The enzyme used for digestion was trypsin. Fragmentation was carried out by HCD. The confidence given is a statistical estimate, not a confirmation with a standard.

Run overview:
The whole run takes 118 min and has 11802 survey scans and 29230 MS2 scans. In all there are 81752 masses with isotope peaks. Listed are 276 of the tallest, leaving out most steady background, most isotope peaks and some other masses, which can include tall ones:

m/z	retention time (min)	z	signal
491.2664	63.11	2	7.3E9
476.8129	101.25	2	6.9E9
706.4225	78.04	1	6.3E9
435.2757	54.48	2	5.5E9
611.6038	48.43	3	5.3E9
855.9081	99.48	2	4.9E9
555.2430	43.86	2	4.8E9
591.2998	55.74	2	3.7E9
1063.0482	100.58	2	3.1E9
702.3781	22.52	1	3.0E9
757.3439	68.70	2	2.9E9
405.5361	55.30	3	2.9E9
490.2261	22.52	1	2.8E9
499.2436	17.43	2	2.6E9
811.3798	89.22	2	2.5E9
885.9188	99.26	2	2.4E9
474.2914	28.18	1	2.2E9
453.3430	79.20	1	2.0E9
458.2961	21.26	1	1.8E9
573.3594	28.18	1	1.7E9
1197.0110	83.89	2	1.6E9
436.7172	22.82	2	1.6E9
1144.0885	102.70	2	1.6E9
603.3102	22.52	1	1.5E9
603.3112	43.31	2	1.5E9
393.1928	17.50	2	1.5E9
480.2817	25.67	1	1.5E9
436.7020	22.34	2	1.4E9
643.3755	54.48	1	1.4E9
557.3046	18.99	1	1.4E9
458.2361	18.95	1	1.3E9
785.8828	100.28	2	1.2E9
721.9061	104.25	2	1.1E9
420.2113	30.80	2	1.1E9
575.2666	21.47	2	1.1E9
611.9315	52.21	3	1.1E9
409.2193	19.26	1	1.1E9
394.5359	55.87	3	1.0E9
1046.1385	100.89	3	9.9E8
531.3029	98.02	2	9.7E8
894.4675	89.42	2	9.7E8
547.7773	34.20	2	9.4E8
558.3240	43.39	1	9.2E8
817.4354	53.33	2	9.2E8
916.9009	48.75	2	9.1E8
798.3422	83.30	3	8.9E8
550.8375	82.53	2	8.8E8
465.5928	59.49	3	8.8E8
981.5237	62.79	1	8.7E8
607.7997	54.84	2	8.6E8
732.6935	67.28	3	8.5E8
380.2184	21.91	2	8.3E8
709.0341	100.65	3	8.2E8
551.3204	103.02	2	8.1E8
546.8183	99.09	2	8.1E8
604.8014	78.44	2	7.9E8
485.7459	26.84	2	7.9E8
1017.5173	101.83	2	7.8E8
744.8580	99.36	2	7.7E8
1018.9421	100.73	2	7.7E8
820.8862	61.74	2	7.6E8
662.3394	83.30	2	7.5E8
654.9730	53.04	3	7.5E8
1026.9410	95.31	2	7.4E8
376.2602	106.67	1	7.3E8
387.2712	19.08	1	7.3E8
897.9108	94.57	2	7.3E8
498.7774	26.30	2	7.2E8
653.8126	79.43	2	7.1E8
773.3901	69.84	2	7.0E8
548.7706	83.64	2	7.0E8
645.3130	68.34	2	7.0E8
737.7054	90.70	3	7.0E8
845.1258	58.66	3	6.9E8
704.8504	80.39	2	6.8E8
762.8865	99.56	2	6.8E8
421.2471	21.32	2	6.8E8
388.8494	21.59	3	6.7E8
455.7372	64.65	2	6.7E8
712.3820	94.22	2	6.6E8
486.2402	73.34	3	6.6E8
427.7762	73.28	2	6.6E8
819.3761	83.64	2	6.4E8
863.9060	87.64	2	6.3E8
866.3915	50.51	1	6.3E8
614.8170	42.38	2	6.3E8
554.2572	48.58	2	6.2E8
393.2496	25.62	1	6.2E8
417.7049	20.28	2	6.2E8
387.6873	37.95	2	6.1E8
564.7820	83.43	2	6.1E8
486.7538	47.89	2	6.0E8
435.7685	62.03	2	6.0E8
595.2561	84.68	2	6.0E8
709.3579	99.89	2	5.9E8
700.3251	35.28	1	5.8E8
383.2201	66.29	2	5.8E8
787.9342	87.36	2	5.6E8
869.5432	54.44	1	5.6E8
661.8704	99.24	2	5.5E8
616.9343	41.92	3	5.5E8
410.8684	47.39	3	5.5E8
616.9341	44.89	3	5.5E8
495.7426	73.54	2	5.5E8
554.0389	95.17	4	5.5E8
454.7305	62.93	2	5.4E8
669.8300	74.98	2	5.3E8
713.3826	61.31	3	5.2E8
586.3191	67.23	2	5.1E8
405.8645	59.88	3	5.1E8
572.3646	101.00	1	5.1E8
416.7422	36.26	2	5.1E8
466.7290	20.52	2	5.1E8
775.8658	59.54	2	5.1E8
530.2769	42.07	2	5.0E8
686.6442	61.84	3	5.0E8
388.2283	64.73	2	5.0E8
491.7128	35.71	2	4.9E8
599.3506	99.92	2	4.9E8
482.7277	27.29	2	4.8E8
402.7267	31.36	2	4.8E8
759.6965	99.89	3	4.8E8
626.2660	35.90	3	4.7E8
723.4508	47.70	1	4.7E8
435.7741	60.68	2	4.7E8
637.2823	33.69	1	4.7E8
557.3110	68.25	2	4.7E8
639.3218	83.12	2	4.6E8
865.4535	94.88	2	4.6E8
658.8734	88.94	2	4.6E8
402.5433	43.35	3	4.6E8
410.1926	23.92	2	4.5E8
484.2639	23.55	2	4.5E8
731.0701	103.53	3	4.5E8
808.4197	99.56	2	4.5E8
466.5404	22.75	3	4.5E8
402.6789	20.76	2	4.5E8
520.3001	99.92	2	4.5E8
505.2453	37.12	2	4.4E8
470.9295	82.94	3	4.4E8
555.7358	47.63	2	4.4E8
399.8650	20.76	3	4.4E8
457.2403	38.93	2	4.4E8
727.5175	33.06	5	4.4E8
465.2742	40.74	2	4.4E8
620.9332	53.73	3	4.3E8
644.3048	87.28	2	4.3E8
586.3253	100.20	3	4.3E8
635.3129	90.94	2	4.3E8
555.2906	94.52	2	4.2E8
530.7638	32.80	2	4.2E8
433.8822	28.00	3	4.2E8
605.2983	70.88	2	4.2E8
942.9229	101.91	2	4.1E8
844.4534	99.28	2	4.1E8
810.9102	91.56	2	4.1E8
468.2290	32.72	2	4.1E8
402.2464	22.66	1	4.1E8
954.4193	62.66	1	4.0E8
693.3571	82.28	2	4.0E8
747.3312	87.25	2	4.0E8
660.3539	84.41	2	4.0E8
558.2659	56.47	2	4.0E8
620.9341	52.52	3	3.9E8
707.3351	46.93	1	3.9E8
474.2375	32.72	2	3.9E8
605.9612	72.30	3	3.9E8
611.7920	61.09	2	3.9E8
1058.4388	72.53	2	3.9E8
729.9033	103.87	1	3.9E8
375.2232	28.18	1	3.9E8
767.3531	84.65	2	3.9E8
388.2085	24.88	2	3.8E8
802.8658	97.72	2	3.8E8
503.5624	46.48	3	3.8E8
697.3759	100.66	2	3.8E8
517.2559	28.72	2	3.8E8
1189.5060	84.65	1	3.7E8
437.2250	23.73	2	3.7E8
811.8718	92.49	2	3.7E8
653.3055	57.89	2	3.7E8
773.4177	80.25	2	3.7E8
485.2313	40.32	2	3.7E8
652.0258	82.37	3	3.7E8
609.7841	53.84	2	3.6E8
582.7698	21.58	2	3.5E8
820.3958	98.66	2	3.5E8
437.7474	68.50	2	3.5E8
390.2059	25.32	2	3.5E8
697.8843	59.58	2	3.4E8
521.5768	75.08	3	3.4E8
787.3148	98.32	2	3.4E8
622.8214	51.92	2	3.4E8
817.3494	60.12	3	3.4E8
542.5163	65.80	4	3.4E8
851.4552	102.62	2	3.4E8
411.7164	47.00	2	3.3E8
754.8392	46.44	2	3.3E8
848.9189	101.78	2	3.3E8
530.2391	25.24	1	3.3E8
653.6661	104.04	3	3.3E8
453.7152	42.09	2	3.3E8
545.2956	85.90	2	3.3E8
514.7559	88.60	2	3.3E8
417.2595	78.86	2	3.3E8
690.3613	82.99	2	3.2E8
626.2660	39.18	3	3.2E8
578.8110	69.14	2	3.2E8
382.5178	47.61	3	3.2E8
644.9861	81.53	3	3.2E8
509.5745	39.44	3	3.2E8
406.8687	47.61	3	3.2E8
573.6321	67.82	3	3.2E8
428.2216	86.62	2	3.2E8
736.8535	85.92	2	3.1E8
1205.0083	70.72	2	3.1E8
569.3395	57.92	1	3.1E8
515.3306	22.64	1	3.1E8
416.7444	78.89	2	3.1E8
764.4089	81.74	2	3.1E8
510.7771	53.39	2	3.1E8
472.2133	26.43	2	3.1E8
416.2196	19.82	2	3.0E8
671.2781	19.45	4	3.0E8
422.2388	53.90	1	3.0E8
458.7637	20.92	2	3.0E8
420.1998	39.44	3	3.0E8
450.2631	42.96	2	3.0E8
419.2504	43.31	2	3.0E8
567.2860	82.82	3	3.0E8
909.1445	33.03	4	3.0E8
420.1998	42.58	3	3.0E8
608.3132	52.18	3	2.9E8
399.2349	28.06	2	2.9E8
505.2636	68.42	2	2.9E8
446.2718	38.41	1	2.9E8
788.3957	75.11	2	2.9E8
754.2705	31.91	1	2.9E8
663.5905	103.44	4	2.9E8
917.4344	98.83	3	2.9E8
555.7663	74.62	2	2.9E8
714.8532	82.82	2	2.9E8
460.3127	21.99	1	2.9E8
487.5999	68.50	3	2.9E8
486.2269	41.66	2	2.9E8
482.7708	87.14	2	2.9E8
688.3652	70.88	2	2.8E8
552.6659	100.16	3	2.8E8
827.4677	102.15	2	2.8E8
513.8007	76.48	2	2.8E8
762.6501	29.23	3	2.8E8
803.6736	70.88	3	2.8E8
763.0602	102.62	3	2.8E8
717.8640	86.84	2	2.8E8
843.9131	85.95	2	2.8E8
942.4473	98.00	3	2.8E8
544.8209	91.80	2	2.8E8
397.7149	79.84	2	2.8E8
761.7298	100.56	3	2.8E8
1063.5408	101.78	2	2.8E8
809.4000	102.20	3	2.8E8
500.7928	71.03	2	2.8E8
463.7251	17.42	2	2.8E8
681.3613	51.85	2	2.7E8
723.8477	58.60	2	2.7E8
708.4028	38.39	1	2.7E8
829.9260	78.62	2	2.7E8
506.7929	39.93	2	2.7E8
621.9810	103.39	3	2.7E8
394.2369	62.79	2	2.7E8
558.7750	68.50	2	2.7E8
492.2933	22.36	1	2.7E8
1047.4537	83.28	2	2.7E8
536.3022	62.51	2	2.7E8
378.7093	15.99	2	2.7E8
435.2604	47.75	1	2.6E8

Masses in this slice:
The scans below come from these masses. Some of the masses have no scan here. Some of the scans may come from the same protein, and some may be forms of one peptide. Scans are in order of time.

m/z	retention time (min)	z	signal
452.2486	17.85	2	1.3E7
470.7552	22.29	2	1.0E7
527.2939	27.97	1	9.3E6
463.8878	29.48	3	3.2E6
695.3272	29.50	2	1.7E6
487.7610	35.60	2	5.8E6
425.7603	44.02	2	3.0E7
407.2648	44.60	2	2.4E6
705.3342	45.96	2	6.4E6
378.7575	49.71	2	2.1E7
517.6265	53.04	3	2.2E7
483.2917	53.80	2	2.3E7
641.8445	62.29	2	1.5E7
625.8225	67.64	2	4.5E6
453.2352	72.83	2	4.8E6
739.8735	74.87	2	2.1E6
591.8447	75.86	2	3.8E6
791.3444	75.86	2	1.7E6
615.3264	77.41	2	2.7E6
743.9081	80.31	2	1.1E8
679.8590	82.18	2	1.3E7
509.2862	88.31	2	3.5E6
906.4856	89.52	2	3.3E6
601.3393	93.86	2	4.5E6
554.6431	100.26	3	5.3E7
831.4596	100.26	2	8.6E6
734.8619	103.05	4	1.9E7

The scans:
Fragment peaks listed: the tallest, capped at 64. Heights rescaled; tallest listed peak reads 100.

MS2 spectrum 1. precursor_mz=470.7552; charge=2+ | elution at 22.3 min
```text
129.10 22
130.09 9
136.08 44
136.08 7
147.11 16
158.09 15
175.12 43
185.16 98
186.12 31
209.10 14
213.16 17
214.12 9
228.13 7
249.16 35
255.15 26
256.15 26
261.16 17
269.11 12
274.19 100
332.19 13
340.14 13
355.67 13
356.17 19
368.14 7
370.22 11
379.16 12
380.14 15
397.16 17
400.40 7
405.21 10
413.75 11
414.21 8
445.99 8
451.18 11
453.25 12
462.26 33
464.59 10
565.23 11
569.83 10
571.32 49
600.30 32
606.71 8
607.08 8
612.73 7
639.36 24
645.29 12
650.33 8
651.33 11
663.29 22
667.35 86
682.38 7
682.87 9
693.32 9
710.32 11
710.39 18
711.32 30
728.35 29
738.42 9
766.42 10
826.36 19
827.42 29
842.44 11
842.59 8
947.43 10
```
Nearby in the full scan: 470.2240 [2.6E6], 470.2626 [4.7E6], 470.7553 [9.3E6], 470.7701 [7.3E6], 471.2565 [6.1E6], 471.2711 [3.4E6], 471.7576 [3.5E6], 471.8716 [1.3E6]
Marked peaks: y1-H2O at 129.10 | y1-NH3 at 130.09 | y1 at 147.11 | a2 at 185.16 | b2 at 213.16 | y2 at 261.16 | y3 at 332.19 | int(MHA) at 340.14 | y6-NH3^2 at 356.17 | int(QMH) at 397.16 | y7^2 at 414.21 | y5 at 600.30 | y6-NH3 at 711.32 | y6 at 728.35 | y7 at 827.42
Matches:
1. IVQMHANK (confidence 99%)

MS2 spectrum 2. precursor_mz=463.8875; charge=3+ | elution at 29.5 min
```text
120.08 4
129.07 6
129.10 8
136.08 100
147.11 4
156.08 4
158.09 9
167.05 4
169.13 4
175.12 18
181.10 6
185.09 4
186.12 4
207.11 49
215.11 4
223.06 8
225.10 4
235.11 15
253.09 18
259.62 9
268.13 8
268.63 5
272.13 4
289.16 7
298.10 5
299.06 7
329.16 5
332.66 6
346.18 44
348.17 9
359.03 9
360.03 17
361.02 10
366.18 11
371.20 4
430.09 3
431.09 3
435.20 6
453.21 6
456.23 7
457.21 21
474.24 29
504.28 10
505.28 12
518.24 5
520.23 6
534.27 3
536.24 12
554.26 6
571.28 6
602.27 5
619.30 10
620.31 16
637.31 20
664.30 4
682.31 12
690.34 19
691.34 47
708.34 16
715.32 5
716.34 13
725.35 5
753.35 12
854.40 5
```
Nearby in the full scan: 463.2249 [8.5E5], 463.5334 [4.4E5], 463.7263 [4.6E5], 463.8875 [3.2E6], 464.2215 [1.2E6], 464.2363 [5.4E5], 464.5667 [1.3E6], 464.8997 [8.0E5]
Marked peaks: imm(Y) at 136.08 | y1-NH3 at 158.09 | y1 at 175.12 | int(AY-CO) at 207.11 | y2-NH3 at 215.11 | a2 at 225.10 | int(AY) at 235.11 | b2 at 253.09 | b5-H2O^2 at 268.63 | y3-NH3 at 272.13 | y3 at 289.16 | y4-NH3 at 329.16 | b6-H2O^2 at 332.66 | y4 at 346.18 | b3-H2O at 348.17 | b3 at 366.18 | b4-H2O at 435.20 | b4 at 453.21 | y5-NH3 at 457.21 | y5 at 474.24 | b5-H2O at 536.24 | b5 at 554.26 | y6 at 637.31 | b6-H2O at 664.30 | b6 at 682.31 | y7 at 708.34 | a7 at 725.35 | b7 at 753.35
Matches:
1. HDLSTQAYQGGGR (confidence 99%)

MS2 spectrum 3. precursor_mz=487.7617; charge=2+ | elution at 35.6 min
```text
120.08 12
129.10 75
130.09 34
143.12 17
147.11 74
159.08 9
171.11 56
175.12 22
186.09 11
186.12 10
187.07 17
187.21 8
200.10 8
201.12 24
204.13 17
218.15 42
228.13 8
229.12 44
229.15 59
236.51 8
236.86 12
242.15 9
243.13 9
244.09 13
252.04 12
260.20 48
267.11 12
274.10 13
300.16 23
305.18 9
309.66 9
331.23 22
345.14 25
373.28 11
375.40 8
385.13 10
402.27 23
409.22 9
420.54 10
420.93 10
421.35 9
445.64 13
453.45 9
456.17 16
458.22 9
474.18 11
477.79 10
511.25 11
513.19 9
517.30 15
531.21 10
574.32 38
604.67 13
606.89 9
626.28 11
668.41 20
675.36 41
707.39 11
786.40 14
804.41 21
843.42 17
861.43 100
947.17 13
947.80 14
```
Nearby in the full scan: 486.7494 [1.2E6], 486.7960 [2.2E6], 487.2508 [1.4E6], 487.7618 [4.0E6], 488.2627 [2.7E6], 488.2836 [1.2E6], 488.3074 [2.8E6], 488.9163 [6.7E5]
Marked peaks: y1-H2O at 129.10 | y1-NH3 at 130.09 | a2 at 143.12 | y1 at 147.11 | int(TG) at 159.08 | b2 at 171.11 | int(GE) at 187.07 | y2-NH3 at 201.12 | y2 at 218.15 | int(GDA) at 244.09 | int(TGD) at 274.10 | b3 at 300.16 | y3 at 331.23 | int(GETG) at 345.14 | y4 at 402.27 | b5 at 458.22 | y5 at 517.30 | y6 at 574.32 | b7-H2O at 626.28 | y7 at 675.36 | y8-H2O at 786.40 | y8 at 804.41 | y9-H2O at 843.42 | y9 at 861.43
Matches:
1. LGETGDAIAK (confidence 99%)

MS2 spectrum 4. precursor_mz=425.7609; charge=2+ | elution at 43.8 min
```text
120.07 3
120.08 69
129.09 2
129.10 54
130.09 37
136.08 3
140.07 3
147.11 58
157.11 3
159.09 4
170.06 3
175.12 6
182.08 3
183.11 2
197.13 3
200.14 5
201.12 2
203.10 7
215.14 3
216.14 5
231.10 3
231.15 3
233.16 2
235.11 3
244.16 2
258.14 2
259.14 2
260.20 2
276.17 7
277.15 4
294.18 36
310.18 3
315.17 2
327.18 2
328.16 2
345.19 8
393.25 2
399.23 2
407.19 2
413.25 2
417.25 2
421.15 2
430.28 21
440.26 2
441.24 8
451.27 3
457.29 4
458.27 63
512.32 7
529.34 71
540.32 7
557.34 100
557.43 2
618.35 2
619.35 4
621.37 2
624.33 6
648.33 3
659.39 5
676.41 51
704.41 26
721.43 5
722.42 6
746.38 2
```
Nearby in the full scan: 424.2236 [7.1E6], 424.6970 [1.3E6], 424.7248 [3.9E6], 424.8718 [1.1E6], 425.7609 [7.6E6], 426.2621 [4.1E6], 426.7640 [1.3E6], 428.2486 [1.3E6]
Marked peaks: imm(F) at 120.08 | y1-H2O at 129.10 | y1-NH3 at 130.09 | y1 at 147.11 | int(SL-H2O) at 183.11 | int(SL) at 201.12 | y2-NH3 at 277.15 | y2 at 294.18 | b3-H2O at 327.18 | b3-NH3 at 328.16 | b3 at 345.19 | y3 at 393.25 | precursor-NH3^2 at 417.25 | a4 at 430.28 | b4-H2O at 440.26 | b4-NH3 at 441.24 | b4 at 458.27 | a5 at 529.34 | b5-NH3 at 540.32 | b5 at 557.34 | a6 at 676.41 | b6 at 704.41
Matches:
1. RTSLVFK (confidence 95%)

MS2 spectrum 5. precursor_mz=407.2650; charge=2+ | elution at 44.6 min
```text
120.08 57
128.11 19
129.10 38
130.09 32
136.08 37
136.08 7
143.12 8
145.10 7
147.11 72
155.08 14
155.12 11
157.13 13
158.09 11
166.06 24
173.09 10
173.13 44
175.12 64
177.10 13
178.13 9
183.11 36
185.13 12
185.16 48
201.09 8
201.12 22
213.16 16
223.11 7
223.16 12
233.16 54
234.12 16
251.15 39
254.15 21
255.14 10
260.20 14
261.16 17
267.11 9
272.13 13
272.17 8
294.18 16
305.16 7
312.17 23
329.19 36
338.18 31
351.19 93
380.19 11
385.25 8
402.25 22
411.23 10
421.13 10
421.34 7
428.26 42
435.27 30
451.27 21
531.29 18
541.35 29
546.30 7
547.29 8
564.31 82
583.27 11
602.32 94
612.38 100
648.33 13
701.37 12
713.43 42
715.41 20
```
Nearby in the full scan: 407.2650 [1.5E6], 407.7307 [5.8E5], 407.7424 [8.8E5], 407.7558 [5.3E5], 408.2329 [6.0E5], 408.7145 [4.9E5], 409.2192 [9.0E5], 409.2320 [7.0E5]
Marked peaks: none made
Matches: unidentified

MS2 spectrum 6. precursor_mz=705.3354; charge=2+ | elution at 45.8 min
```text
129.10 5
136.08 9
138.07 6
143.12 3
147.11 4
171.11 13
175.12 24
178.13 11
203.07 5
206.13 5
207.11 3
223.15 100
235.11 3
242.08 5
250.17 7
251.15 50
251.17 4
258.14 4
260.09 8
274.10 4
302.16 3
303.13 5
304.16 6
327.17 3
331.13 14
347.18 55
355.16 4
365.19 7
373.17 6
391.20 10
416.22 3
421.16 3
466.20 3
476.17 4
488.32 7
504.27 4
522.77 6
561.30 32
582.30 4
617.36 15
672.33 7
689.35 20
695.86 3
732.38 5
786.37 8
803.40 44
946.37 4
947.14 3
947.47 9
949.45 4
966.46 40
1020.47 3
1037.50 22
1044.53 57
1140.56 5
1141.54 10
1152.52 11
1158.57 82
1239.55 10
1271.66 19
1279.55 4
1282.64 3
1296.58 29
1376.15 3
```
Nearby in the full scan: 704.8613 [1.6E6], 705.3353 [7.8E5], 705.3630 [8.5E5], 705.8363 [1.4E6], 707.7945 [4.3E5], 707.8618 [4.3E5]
Marked peaks: y1-H2O at 129.10 | imm(Y) at 136.08 | a2 at 143.12 | y1 at 147.11 | b2 at 171.11 | int(GSD-H2O) at 242.08 | b3 at 258.14 | int(GSD) at 260.09 | int(SDA) at 274.10 | int(GSDA) at 331.13 | b4-H2O at 355.16 | b4 at 373.17 | y4 at 504.27 | y5 at 561.30 | y6-NH3 at 672.33 | y6 at 689.35 | y7-NH3 at 786.37 | y7 at 803.40 | y8 at 966.46 | y9-NH3 at 1020.47 | y9 at 1037.50 | y10 at 1152.52 | y11 at 1239.55 | y12-NH3 at 1279.55 | y12 at 1296.58
Matches:
1. IGSDAYNQGLS[Formyl]EK (confidence 85%)

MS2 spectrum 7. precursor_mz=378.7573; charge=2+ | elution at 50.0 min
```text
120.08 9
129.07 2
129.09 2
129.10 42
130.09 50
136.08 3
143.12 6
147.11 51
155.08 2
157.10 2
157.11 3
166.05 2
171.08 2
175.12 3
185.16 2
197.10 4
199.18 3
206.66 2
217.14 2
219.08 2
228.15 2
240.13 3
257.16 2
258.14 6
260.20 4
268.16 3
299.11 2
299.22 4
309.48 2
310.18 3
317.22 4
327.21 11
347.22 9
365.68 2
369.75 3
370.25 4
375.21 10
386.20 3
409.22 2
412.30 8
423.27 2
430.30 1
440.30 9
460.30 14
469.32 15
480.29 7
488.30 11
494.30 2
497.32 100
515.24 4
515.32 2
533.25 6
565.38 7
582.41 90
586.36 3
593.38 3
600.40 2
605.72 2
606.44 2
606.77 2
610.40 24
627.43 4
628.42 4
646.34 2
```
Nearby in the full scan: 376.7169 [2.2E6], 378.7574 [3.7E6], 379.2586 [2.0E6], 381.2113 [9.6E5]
Marked peaks: y1-H2O at 129.10 | y1-NH3 at 130.09 | y1 at 147.11 | b2-NH3 at 197.10 | y2 at 260.20 | a3 at 299.22 | y3 at 317.22 | b3 at 327.21 | precursor-H2O^2 at 369.75 | precursor-NH3^2 at 370.25 | a4 at 412.30 | b4-NH3 at 423.27 | y4 at 430.30 | b4 at 440.30 | a5 at 469.32 | b5-NH3 at 480.29 | b5 at 497.32 | a6 at 582.41 | b6-NH3 at 593.38 | y6 at 600.40 | b6 at 610.40
Matches:
1. RGLLGIK (confidence 95%)

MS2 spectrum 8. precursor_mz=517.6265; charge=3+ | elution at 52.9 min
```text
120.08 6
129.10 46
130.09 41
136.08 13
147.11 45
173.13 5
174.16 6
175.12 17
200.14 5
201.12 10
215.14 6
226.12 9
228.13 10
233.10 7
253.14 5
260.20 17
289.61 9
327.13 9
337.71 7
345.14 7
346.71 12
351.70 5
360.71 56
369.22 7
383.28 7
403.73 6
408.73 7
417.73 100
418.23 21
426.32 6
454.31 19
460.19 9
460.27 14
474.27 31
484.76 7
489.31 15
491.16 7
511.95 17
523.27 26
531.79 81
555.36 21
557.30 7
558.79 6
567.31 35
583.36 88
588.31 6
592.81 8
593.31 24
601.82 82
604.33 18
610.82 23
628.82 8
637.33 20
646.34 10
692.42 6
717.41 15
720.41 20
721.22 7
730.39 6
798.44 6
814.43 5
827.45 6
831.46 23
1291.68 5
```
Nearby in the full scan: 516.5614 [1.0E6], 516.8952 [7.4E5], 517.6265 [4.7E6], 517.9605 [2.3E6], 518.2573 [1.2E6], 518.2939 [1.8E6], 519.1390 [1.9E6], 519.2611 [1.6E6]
Marked peaks: y1-H2O at 129.10 | y1-NH3 at 130.09 | y1 at 147.11 | int(NL-CO) at 200.14 | y4-NH3^2 at 201.12 | int(NL) at 228.13 | y2 at 260.20 | int(DASA) at 345.14 | b6-H2O^2 at 351.70 | b6^2 at 360.71 | b3 at 383.28 | b7-H2O^2 at 408.73 | b7^2 at 417.73 | b8^2 at 474.27 | y9^2 at 484.76 | precursor-NH3^3 at 511.95 | b9-NH3^2 at 523.27 | b9^2 at 531.79 | a5 at 555.36 | b10-NH3^2 at 558.79 | b10^2 at 567.31 | b5 at 583.36 | b11-H2O^2 at 601.82 | y6 at 604.33 | b11^2 at 610.82 | b12-H2O^2 at 637.33 | b12^2 at 646.34 | a6 at 692.42 | y7 at 717.41 | b6 at 720.41 | y8-NH3 at 814.43 | y8 at 831.46 | b12 at 1291.68
Matches:
1. RLLGE[Methyl]HNLDASAIK (confidence 55%)
2. R[Methyl]LLGEHNLDASAIK (confidence 20%)
The doubt is over which residue is modified.

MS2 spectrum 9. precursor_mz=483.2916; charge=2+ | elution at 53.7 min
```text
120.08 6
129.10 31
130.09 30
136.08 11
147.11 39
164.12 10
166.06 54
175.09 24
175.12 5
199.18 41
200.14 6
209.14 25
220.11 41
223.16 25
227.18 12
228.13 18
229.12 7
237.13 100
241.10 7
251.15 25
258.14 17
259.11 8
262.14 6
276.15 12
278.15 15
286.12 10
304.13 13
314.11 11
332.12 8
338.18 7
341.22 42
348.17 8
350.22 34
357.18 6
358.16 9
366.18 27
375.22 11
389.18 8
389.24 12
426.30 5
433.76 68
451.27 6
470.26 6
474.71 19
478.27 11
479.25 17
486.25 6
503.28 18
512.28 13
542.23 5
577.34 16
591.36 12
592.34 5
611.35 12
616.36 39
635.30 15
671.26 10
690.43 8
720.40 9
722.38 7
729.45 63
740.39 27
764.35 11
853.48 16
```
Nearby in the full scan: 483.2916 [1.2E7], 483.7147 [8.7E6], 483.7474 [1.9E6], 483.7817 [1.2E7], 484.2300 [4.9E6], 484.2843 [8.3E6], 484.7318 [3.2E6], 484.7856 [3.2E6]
Marked peaks: y1-H2O at 129.10 | y1-NH3 at 130.09 | y1 at 147.11 | int(II-CO) at 199.18 | int(IN-CO) at 200.14 | a2 at 209.14 | int(HI-CO) at 223.16 | int(II) at 227.18 | int(IN) at 228.13 | b2 at 237.13 | int(HI) at 251.15 | y2-H2O at 258.14 | y2 at 276.15 | int(IIN) at 341.22 | b3 at 350.22 | int(NLE) at 357.18 | y3 at 389.24 | y7^2 at 433.76 | int(INLE) at 470.26 | int(HIIN) at 478.27 | y4-NH3 at 486.25 | y4 at 503.28 | b5 at 577.34 | y5 at 616.36 | b6 at 690.43 | y6 at 729.45
Matches:
1. VHIINLEK (confidence 99%)

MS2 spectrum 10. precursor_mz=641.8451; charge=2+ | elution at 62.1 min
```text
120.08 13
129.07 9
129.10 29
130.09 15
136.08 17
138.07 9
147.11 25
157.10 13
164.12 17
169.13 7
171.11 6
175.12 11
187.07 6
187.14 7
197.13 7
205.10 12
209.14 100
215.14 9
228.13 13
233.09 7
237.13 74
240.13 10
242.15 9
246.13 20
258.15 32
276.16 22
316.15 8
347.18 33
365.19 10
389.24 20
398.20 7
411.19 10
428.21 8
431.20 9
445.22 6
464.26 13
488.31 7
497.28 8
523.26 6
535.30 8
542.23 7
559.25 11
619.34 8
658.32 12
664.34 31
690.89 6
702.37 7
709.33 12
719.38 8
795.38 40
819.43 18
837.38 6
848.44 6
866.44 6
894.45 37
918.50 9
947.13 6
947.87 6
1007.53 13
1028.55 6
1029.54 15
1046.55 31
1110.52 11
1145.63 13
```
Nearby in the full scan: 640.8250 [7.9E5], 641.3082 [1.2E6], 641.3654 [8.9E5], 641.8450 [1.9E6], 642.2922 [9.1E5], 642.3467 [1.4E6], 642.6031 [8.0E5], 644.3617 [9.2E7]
Marked peaks: y1-H2O at 129.10 | y1-NH3 at 130.09 | y1 at 147.11 | int(VA) at 171.11 | a2 at 209.14 | int(VQ) at 228.13 | b2 at 237.13 | y2-H2O at 258.15 | y2 at 276.16 | b3-H2O at 347.18 | b3 at 365.19 | y3 at 389.24 | b7^2 at 398.20 | int(QVAE) at 428.21 | int(VAEM) at 431.20 | b4 at 464.26 | y4 at 488.31 | b5 at 535.30 | y5 at 619.34 | b6 at 664.34 | b7 at 795.38 | y7 at 819.43 | b8 at 894.45 | y8 at 918.50 | b9 at 1007.53 | y9-H2O at 1028.55 | y9-NH3 at 1029.54 | y9 at 1046.55 | y10 at 1145.63
Matches:
1. HVQVAEMVIEK (confidence 99%)

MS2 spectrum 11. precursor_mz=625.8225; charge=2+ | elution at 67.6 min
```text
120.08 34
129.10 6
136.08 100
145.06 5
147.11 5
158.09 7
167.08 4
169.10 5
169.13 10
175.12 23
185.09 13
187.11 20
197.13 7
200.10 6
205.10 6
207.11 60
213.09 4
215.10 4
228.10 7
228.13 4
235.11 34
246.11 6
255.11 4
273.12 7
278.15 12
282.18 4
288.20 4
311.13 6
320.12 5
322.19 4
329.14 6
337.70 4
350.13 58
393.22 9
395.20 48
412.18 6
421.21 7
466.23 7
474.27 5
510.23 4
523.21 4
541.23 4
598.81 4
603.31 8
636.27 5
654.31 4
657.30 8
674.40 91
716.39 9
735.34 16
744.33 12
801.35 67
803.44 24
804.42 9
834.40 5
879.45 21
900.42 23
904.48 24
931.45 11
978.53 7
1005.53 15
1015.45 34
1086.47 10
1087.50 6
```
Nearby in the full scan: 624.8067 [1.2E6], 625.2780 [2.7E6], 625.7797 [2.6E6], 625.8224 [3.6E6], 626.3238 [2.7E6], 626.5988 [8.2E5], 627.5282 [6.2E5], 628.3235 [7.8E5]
Marked peaks: imm(Y) at 136.08 | b2 at 145.06 | y1-NH3 at 158.09 | y1 at 175.12 | b3-H2O at 255.11 | b3 at 273.12 | y2 at 288.20 | y4 at 474.27 | y5 at 603.31 | y6 at 716.39 | b8 at 834.40 | y7 at 879.45 | y8 at 978.53
Matches:
1. GSQVYIEGQ[Deamidated]LR (confidence 95%)

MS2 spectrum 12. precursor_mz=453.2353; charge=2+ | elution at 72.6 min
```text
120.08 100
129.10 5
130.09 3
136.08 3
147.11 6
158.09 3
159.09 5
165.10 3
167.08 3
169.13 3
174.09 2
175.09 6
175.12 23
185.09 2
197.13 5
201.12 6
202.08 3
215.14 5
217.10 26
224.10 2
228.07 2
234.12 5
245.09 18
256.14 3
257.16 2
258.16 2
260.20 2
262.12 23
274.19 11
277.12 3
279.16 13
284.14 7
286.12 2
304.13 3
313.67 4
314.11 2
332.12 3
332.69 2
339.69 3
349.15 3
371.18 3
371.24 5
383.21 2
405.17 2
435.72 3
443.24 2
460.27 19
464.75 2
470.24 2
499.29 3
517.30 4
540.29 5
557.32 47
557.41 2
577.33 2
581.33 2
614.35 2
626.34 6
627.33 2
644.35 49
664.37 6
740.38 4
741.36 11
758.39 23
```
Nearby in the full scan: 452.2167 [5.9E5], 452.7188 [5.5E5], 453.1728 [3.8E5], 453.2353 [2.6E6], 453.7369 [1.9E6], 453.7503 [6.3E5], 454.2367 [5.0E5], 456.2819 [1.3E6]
Marked peaks: imm(F) at 120.08 | y1-NH3 at 158.09 | imm(W) at 159.09 | int(SP-H2O) at 167.08 | int(NS-CO) at 174.09 | y1 at 175.12 | int(SP) at 185.09 | int(NS) at 202.08 | a2 at 234.12 | b2-NH3 at 245.09 | int(PW-CO) at 256.14 | y2-NH3 at 257.16 | b2 at 262.12 | y2 at 274.19 | y4^2 at 279.16 | int(PW) at 284.14 | y5-H2O^2 at 313.67 | b3-NH3 at 332.12 | b3 at 349.15 | int(PWV) at 383.21 | y3-NH3 at 443.24 | y3 at 460.27 | int(SPWV) at 470.24 | y4-NH3 at 540.29 | y4 at 557.32 | y5-H2O at 626.34 | y5-NH3 at 627.33 | y5 at 644.35 | y6-H2O at 740.38 | y6-NH3 at 741.36 | y6 at 758.39
Matches:
1. FNSPWVR (confidence 99%)

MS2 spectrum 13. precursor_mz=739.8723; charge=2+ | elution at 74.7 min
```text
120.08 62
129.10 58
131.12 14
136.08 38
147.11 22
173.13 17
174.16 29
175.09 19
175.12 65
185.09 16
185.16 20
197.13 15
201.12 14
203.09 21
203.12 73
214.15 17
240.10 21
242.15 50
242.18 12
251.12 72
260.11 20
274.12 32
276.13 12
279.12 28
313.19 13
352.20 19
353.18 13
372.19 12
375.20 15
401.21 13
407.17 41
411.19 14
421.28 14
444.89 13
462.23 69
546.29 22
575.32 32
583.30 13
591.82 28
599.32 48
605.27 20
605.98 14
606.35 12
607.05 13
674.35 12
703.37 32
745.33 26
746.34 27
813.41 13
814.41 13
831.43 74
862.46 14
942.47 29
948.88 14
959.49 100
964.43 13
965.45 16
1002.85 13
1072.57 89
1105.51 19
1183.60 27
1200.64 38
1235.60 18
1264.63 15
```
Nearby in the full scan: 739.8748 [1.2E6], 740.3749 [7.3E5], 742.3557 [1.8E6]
Marked peaks: imm(F) at 120.08 | int(IS-CO) at 173.13 | y1 at 175.12 | int(IS) at 201.12 | int(QL-CO) at 214.15 | int(QL) at 242.15 | a2 at 251.12 | int(MQ) at 260.11 | b2 at 279.12 | y6^2 at 352.20 | y3 at 375.20 | b3 at 407.17 | y4 at 462.23 | y5 at 575.32 | y10-H2O^2 at 591.82 | y6 at 703.37 | y7-H2O at 813.41 | y7-NH3 at 814.41 | y7 at 831.43 | y8-NH3 at 942.47 | y8 at 959.49 | y9 at 1072.57 | y10-NH3 at 1183.60 | y10 at 1200.64
Matches:
1. FMQLQQQISAER (confidence 99%)

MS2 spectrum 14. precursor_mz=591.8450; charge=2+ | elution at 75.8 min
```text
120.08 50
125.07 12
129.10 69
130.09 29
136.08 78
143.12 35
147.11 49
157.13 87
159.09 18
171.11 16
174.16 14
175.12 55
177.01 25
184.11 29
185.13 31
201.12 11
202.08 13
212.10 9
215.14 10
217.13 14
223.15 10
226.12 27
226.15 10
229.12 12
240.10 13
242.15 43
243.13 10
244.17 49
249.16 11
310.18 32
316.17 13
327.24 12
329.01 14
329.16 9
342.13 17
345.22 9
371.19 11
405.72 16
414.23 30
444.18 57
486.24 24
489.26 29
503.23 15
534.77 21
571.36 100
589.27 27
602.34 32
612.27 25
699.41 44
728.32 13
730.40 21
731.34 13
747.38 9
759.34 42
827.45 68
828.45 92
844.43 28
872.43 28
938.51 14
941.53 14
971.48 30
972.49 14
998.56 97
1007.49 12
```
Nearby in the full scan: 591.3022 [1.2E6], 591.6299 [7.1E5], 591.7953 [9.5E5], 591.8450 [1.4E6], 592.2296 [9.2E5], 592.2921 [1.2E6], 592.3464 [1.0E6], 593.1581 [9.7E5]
Marked peaks: a2 at 157.13 | y1 at 175.12 | b2 at 185.13 | b3 at 242.15 | int(IEQ) at 371.19 | y5 at 571.36 | y6 at 699.41 | y7 at 828.45 | y8 at 941.53 | y9 at 998.56
Matches:
1. AIGIEQPSLVR (confidence 99%)

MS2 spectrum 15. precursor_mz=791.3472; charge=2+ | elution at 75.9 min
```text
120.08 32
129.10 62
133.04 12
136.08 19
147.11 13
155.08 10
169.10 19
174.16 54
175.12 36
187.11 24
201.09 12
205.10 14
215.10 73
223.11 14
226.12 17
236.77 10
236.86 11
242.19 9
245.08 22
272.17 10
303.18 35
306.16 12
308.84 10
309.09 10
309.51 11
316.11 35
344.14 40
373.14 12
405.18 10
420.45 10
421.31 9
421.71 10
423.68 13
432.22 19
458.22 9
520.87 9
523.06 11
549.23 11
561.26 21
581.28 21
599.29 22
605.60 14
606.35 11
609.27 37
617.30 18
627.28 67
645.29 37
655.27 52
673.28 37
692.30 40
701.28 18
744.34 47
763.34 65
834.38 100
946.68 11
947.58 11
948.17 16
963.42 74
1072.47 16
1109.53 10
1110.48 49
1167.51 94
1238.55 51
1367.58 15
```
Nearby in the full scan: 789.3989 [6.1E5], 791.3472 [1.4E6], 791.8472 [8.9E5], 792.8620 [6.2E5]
Marked peaks: imm(F) at 120.08 | y1 at 175.12 | a2 at 187.11 | int(EA) at 201.09 | int(GF) at 205.10 | b2 at 215.10 | int(DE) at 245.08 | y2 at 303.18 | int(DEA) at 316.11 | b3 at 344.14 | int(DEAG) at 373.14 | y3 at 432.22 | y4 at 561.26 | y5 at 692.30 | y6 at 763.34 | y7 at 834.38 | y8 at 963.42 | y9 at 1110.48 | y10 at 1167.51 | y11 at 1238.55 | y12 at 1367.58
Matches:
1. VDEAGFEAAMEEQR (confidence 99%)

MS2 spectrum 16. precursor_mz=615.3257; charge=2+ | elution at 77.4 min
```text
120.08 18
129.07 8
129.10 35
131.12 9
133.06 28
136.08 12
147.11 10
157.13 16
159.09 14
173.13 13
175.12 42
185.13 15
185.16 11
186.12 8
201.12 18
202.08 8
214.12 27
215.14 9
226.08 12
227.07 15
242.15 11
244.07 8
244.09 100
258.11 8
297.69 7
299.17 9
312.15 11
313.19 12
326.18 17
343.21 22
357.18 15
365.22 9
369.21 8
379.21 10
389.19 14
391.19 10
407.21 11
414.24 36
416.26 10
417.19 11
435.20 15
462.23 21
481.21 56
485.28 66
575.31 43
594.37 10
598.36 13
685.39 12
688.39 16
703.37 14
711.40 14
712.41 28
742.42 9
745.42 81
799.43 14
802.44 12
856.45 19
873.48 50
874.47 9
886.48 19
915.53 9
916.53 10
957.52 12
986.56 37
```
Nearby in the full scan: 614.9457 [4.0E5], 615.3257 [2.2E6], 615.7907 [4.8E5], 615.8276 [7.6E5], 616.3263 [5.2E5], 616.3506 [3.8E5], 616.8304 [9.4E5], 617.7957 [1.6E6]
Marked peaks: y1 at 175.12 | b2-H2O at 226.08 | b2-NH3 at 227.07 | b2 at 244.09 | int(LQG) at 299.17 | b3 at 357.18 | y3 at 391.19 | y4 at 462.23 | y5 at 575.31 | y6 at 688.39 | y7 at 745.42 | y8-NH3 at 856.45 | y8 at 873.48 | y9 at 986.56
Matches:
1. DQLQGILASER (confidence 99%)

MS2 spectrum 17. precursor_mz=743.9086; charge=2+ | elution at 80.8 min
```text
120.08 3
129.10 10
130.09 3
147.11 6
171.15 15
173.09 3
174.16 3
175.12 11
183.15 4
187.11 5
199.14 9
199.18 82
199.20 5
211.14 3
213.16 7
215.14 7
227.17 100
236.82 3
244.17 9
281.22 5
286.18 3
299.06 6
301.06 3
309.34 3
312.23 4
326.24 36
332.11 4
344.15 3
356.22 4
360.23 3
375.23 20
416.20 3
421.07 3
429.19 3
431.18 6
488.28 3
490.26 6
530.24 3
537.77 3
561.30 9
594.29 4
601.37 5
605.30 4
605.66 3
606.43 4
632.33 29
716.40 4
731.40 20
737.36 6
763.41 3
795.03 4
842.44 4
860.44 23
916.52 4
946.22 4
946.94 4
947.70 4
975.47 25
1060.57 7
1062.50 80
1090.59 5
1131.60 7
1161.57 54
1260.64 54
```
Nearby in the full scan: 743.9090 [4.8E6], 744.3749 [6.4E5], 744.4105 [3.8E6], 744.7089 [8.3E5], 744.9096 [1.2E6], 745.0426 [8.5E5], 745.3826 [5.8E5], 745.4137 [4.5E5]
Marked peaks: int(VV-CO) at 171.15 | y1 at 175.12 | int(VS) at 187.11 | int(VV) at 199.14 | a2 at 199.18 | int(IV) at 213.16 | b2 at 227.17 | int(VVS) at 286.18 | int(IVV) at 312.23 | b3 at 326.24 | int(SDE) at 332.11 | int(DEV) at 344.15 | y3 at 375.23 | int(VSDE) at 431.18 | y4 at 490.26 | y5 at 561.30 | y6 at 632.33 | y7 at 731.40 | y8-H2O at 842.44 | y8 at 860.44 | y9 at 975.47 | y10 at 1062.50 | y11 at 1161.57 | y12 at 1260.64
Matches:
1. IIVVSDEVAADTVR (confidence 99%)

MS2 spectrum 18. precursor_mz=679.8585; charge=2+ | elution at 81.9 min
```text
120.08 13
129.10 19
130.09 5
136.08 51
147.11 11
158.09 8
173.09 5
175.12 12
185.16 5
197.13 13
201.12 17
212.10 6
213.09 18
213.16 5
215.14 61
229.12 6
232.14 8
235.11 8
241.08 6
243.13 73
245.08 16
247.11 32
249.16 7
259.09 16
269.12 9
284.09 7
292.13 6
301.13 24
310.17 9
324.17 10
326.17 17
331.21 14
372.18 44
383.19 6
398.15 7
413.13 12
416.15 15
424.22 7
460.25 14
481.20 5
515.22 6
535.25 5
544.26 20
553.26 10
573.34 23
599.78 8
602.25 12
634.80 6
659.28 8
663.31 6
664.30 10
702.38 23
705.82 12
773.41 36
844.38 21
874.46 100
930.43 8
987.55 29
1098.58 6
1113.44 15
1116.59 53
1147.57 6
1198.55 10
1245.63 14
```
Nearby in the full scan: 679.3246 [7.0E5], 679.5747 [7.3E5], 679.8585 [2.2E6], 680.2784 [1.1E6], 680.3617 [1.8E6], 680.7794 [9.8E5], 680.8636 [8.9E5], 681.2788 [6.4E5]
Marked peaks: y1-NH3 at 158.09 | int(TA) at 173.09 | y1 at 175.12 | int(EV-CO) at 201.12 | a2 at 215.14 | int(EV) at 229.12 | y2 at 232.14 | int(EE-H2O) at 241.08 | b2 at 243.13 | int(EE) at 259.09 | y3 at 331.21 | b3 at 372.18 | y4 at 460.25 | y5 at 573.34 | y6 at 702.38 | y7 at 773.41 | y8 at 874.46 | y9 at 987.55 | y10-H2O at 1098.58 | y10 at 1116.59 | y11 at 1245.63
Matches:
1. IEEITAEIEVGR (confidence 99%)

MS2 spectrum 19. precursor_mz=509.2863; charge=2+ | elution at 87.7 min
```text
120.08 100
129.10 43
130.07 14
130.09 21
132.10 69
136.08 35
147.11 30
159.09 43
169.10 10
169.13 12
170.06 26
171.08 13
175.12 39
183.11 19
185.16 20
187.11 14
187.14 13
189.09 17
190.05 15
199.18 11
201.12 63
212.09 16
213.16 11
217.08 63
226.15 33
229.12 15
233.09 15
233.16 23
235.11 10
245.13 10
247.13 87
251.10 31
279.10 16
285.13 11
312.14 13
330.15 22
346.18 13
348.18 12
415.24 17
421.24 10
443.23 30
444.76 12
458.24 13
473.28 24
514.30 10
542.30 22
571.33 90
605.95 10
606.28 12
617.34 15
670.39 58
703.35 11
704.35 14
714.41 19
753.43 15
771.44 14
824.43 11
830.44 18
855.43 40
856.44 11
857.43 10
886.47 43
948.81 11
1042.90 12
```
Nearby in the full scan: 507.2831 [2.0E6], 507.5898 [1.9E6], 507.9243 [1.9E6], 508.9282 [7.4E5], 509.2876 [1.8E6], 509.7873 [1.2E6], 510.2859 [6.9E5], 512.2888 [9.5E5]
Marked peaks: y1 at 132.10 | b2 at 226.15 | y2-H2O at 229.12 | y2 at 247.13 | int(PTM-H2O) at 312.14 | int(PTM) at 330.15 | int(TML) at 346.18 | y3 at 348.18 | int(PTML) at 443.23 | b4 at 458.24 | int(PTMLV) at 542.30 | b5 at 571.33 | b6 at 670.39 | b7-H2O at 753.43 | b7 at 771.44 | b8 at 886.47
Matches:
1. KPTMLVTDL (confidence 99%)

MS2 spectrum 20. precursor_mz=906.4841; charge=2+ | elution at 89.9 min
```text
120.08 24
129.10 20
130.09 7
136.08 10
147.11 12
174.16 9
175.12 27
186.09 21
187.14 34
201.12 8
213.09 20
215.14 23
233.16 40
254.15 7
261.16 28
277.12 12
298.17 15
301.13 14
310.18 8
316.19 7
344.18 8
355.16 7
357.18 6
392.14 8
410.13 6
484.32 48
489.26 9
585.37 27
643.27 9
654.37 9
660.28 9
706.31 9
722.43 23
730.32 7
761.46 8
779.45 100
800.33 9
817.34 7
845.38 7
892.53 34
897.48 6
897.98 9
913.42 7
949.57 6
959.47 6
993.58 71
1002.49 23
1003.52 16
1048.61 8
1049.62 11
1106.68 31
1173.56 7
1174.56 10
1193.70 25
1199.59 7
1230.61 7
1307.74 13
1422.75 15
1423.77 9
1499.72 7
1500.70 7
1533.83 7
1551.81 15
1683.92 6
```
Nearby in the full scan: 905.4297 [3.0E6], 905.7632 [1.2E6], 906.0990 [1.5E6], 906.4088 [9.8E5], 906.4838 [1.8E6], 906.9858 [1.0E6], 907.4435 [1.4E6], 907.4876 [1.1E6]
Marked peaks: imm(F) at 120.08 | y1 at 175.12 | int(LT-CO) at 187.14 | int(SL) at 201.12 | int(LT) at 215.14 | a2 at 233.16 | b2 at 261.16 | int(FE) at 277.12 | int(FED) at 392.14 | y4 at 484.32 | y5 at 585.37 | y12^2 at 654.37 | b6 at 706.31 | y6 at 722.43 | y7 at 779.45 | y8 at 892.53 | precursor-H2O^2 at 897.48 | precursor-NH3^2 at 897.98 | y9 at 993.58 | y10 at 1106.68 | y11 at 1193.70 | y12 at 1307.74 | y14 at 1551.81
Matches:
1. IFEDNSLTIGHTPLVR (confidence 99%)

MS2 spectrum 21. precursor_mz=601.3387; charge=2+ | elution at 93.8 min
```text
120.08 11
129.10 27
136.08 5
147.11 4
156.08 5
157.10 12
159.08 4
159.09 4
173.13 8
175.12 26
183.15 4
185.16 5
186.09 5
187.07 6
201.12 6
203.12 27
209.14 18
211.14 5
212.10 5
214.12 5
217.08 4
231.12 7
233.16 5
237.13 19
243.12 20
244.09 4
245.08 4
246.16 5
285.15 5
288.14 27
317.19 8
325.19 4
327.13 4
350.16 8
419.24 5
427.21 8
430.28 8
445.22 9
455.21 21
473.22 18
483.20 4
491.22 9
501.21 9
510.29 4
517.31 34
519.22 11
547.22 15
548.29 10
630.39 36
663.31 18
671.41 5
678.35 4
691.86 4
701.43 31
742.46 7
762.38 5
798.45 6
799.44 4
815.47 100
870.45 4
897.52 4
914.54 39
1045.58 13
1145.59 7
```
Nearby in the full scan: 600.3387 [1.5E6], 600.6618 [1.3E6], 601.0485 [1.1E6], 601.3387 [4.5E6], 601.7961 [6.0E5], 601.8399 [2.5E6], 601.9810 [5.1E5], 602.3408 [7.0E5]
Marked peaks: a2 at 129.10 | b2 at 157.10 | int(LS-CO) at 173.13 | y1 at 175.12 | int(NA) at 186.09 | int(LS) at 201.12 | int(VM-CO) at 203.12 | int(VN) at 214.12 | int(VM) at 231.12 | y2 at 246.16 | int(VNA) at 285.15 | b3 at 288.14 | y3 at 317.19 | y4 at 430.28 | y5 at 517.31 | y6 at 630.39 | y7 at 701.43 | y8-NH3 at 798.45 | y8 at 815.47 | y9-NH3 at 897.52 | y9 at 914.54 | y10 at 1045.58
Matches:
1. GVMVNALSLAAR (confidence 99%)

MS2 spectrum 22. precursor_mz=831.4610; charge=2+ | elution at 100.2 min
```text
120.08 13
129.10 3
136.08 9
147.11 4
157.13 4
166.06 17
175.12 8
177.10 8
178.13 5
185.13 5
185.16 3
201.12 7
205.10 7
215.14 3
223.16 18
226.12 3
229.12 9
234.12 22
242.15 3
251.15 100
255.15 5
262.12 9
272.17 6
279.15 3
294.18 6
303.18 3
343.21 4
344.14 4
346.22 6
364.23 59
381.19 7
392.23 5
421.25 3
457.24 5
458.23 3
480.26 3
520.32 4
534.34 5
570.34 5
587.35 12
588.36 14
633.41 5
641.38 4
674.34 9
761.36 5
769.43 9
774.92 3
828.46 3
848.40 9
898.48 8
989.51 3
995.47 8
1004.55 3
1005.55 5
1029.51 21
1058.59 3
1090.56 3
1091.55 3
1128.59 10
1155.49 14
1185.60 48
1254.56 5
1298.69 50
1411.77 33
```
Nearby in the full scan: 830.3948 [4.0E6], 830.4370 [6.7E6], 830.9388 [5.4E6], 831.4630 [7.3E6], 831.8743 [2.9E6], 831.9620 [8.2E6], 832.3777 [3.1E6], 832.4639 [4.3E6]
Marked peaks: int(AI-CO) at 157.13 | y1 at 175.12 | int(AI) at 185.13 | a2 at 223.16 | b2 at 251.15 | y2-NH3 at 255.15 | y2 at 272.17 | y3 at 343.21 | b3-H2O at 346.22 | b3 at 364.23 | int(HILG) at 421.25 | b5 at 534.34 | y5 at 570.34 | b6 at 633.41 | y6 at 641.38 | y7 at 769.43 | y14^2 at 774.92 | y8 at 898.48 | y9 at 1029.51 | y10 at 1128.59 | y11 at 1185.60 | y12 at 1298.69 | y13 at 1411.77
Matches:
1. LHILGVMEQAINAPR (confidence 99%)
Probable second peptide in the scan: GFGFVC[Carbamidomethyl]FSSPEEATK [z=2] - y1 at 147.11 | b2 at 205.10 | b3 at 262.12 | y6 at 674.34 | y7 at 761.36 | y8 at 848.40 | y9 at 995.47 | y10 at 1155.49 | y11 at 1254.56

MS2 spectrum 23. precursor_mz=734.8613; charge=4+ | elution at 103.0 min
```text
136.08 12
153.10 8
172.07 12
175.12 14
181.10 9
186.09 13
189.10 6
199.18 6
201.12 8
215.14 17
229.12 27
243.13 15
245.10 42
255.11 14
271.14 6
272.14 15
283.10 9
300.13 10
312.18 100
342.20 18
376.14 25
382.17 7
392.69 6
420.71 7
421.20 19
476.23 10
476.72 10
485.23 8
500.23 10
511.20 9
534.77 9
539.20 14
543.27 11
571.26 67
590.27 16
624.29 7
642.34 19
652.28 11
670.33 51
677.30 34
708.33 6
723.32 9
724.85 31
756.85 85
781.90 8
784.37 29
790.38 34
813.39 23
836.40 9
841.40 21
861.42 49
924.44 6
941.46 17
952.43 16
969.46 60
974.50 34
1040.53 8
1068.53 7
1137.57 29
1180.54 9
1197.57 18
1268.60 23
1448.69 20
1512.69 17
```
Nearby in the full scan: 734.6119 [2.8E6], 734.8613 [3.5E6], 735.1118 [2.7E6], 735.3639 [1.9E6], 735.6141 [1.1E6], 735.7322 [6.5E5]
Marked peaks: imm(Y) at 136.08 | y1 at 175.12 | int(LS) at 201.12 | int(EI-CO) at 215.14 | int(VE) at 229.12 | int(EI) at 243.13 | int(PM[Oxidation]) at 245.10 | b2-NH3 at 255.11 | b2 at 272.14 | y2 at 312.18 | int(VEI) at 342.20 | int(PM[Oxidation]M) at 376.14 | b4 at 500.23 | int(PM[Oxidation]MY) at 539.20 | a5 at 543.27 | b5 at 571.26 | y4 at 590.27 | a6 at 642.34 | int(PM[Oxidation]MYL) at 652.28 | b6 at 670.33 | y5 at 677.30 | y11^2 at 708.33 | int(PM[Oxidation]MYLA) at 723.32 | y12-CH4SO^2 at 724.85 | y12^2 at 756.85 | y6 at 790.38 | y13^2 at 813.39 | y7 at 861.42 | y8 at 974.50 | y9 at 1137.57 | y10 at 1268.60 | y12-CH4SO at 1448.69 | y12 at 1512.69
Matches:
1. DRPMAVDGKVEILPM[Oxidation]MYLALSYDHR (confidence 55%)
2. DRPMAVDGKVEILPMM[Oxidation]YLALSYDHR (confidence 35%)
The doubt is over which residue is modified.

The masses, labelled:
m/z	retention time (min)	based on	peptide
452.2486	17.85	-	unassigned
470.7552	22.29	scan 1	IVQMHANK
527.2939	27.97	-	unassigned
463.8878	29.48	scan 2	HDLSTQAYQGGGR
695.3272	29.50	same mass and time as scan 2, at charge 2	HDLSTQAYQGGGR
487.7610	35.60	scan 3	LGETGDAIAK
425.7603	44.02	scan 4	RTSLVFK
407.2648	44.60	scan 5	unassigned
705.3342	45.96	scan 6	IGSDAYNQGLS[Formyl]EK
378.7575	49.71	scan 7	RGLLGIK
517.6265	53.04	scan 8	RLLGE[Methyl]HNLDASAIK (uncertain)
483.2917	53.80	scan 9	VHIINLEK
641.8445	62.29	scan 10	HVQVAEMVIEK
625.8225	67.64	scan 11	GSQVYIEGQ[Deamidated]LR
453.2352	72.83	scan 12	FNSPWVR
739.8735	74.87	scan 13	FMQLQQQISAER
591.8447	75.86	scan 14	AIGIEQPSLVR
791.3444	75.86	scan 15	VDEAGFEAAMEEQR
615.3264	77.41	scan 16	DQLQGILASER
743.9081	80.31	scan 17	IIVVSDEVAADTVR
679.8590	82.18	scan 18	IEEITAEIEVGR
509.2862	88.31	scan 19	KPTMLVTDL
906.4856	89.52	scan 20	IFEDNSLTIGHTPLVR
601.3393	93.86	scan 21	GVMVNALSLAAR
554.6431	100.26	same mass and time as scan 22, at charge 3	LHILGVMEQAINAPR
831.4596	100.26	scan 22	LHILGVMEQAINAPR
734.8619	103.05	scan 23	DRPMAVDGKVEILPM[Oxidation]MYLALSYDHR (site uncertain)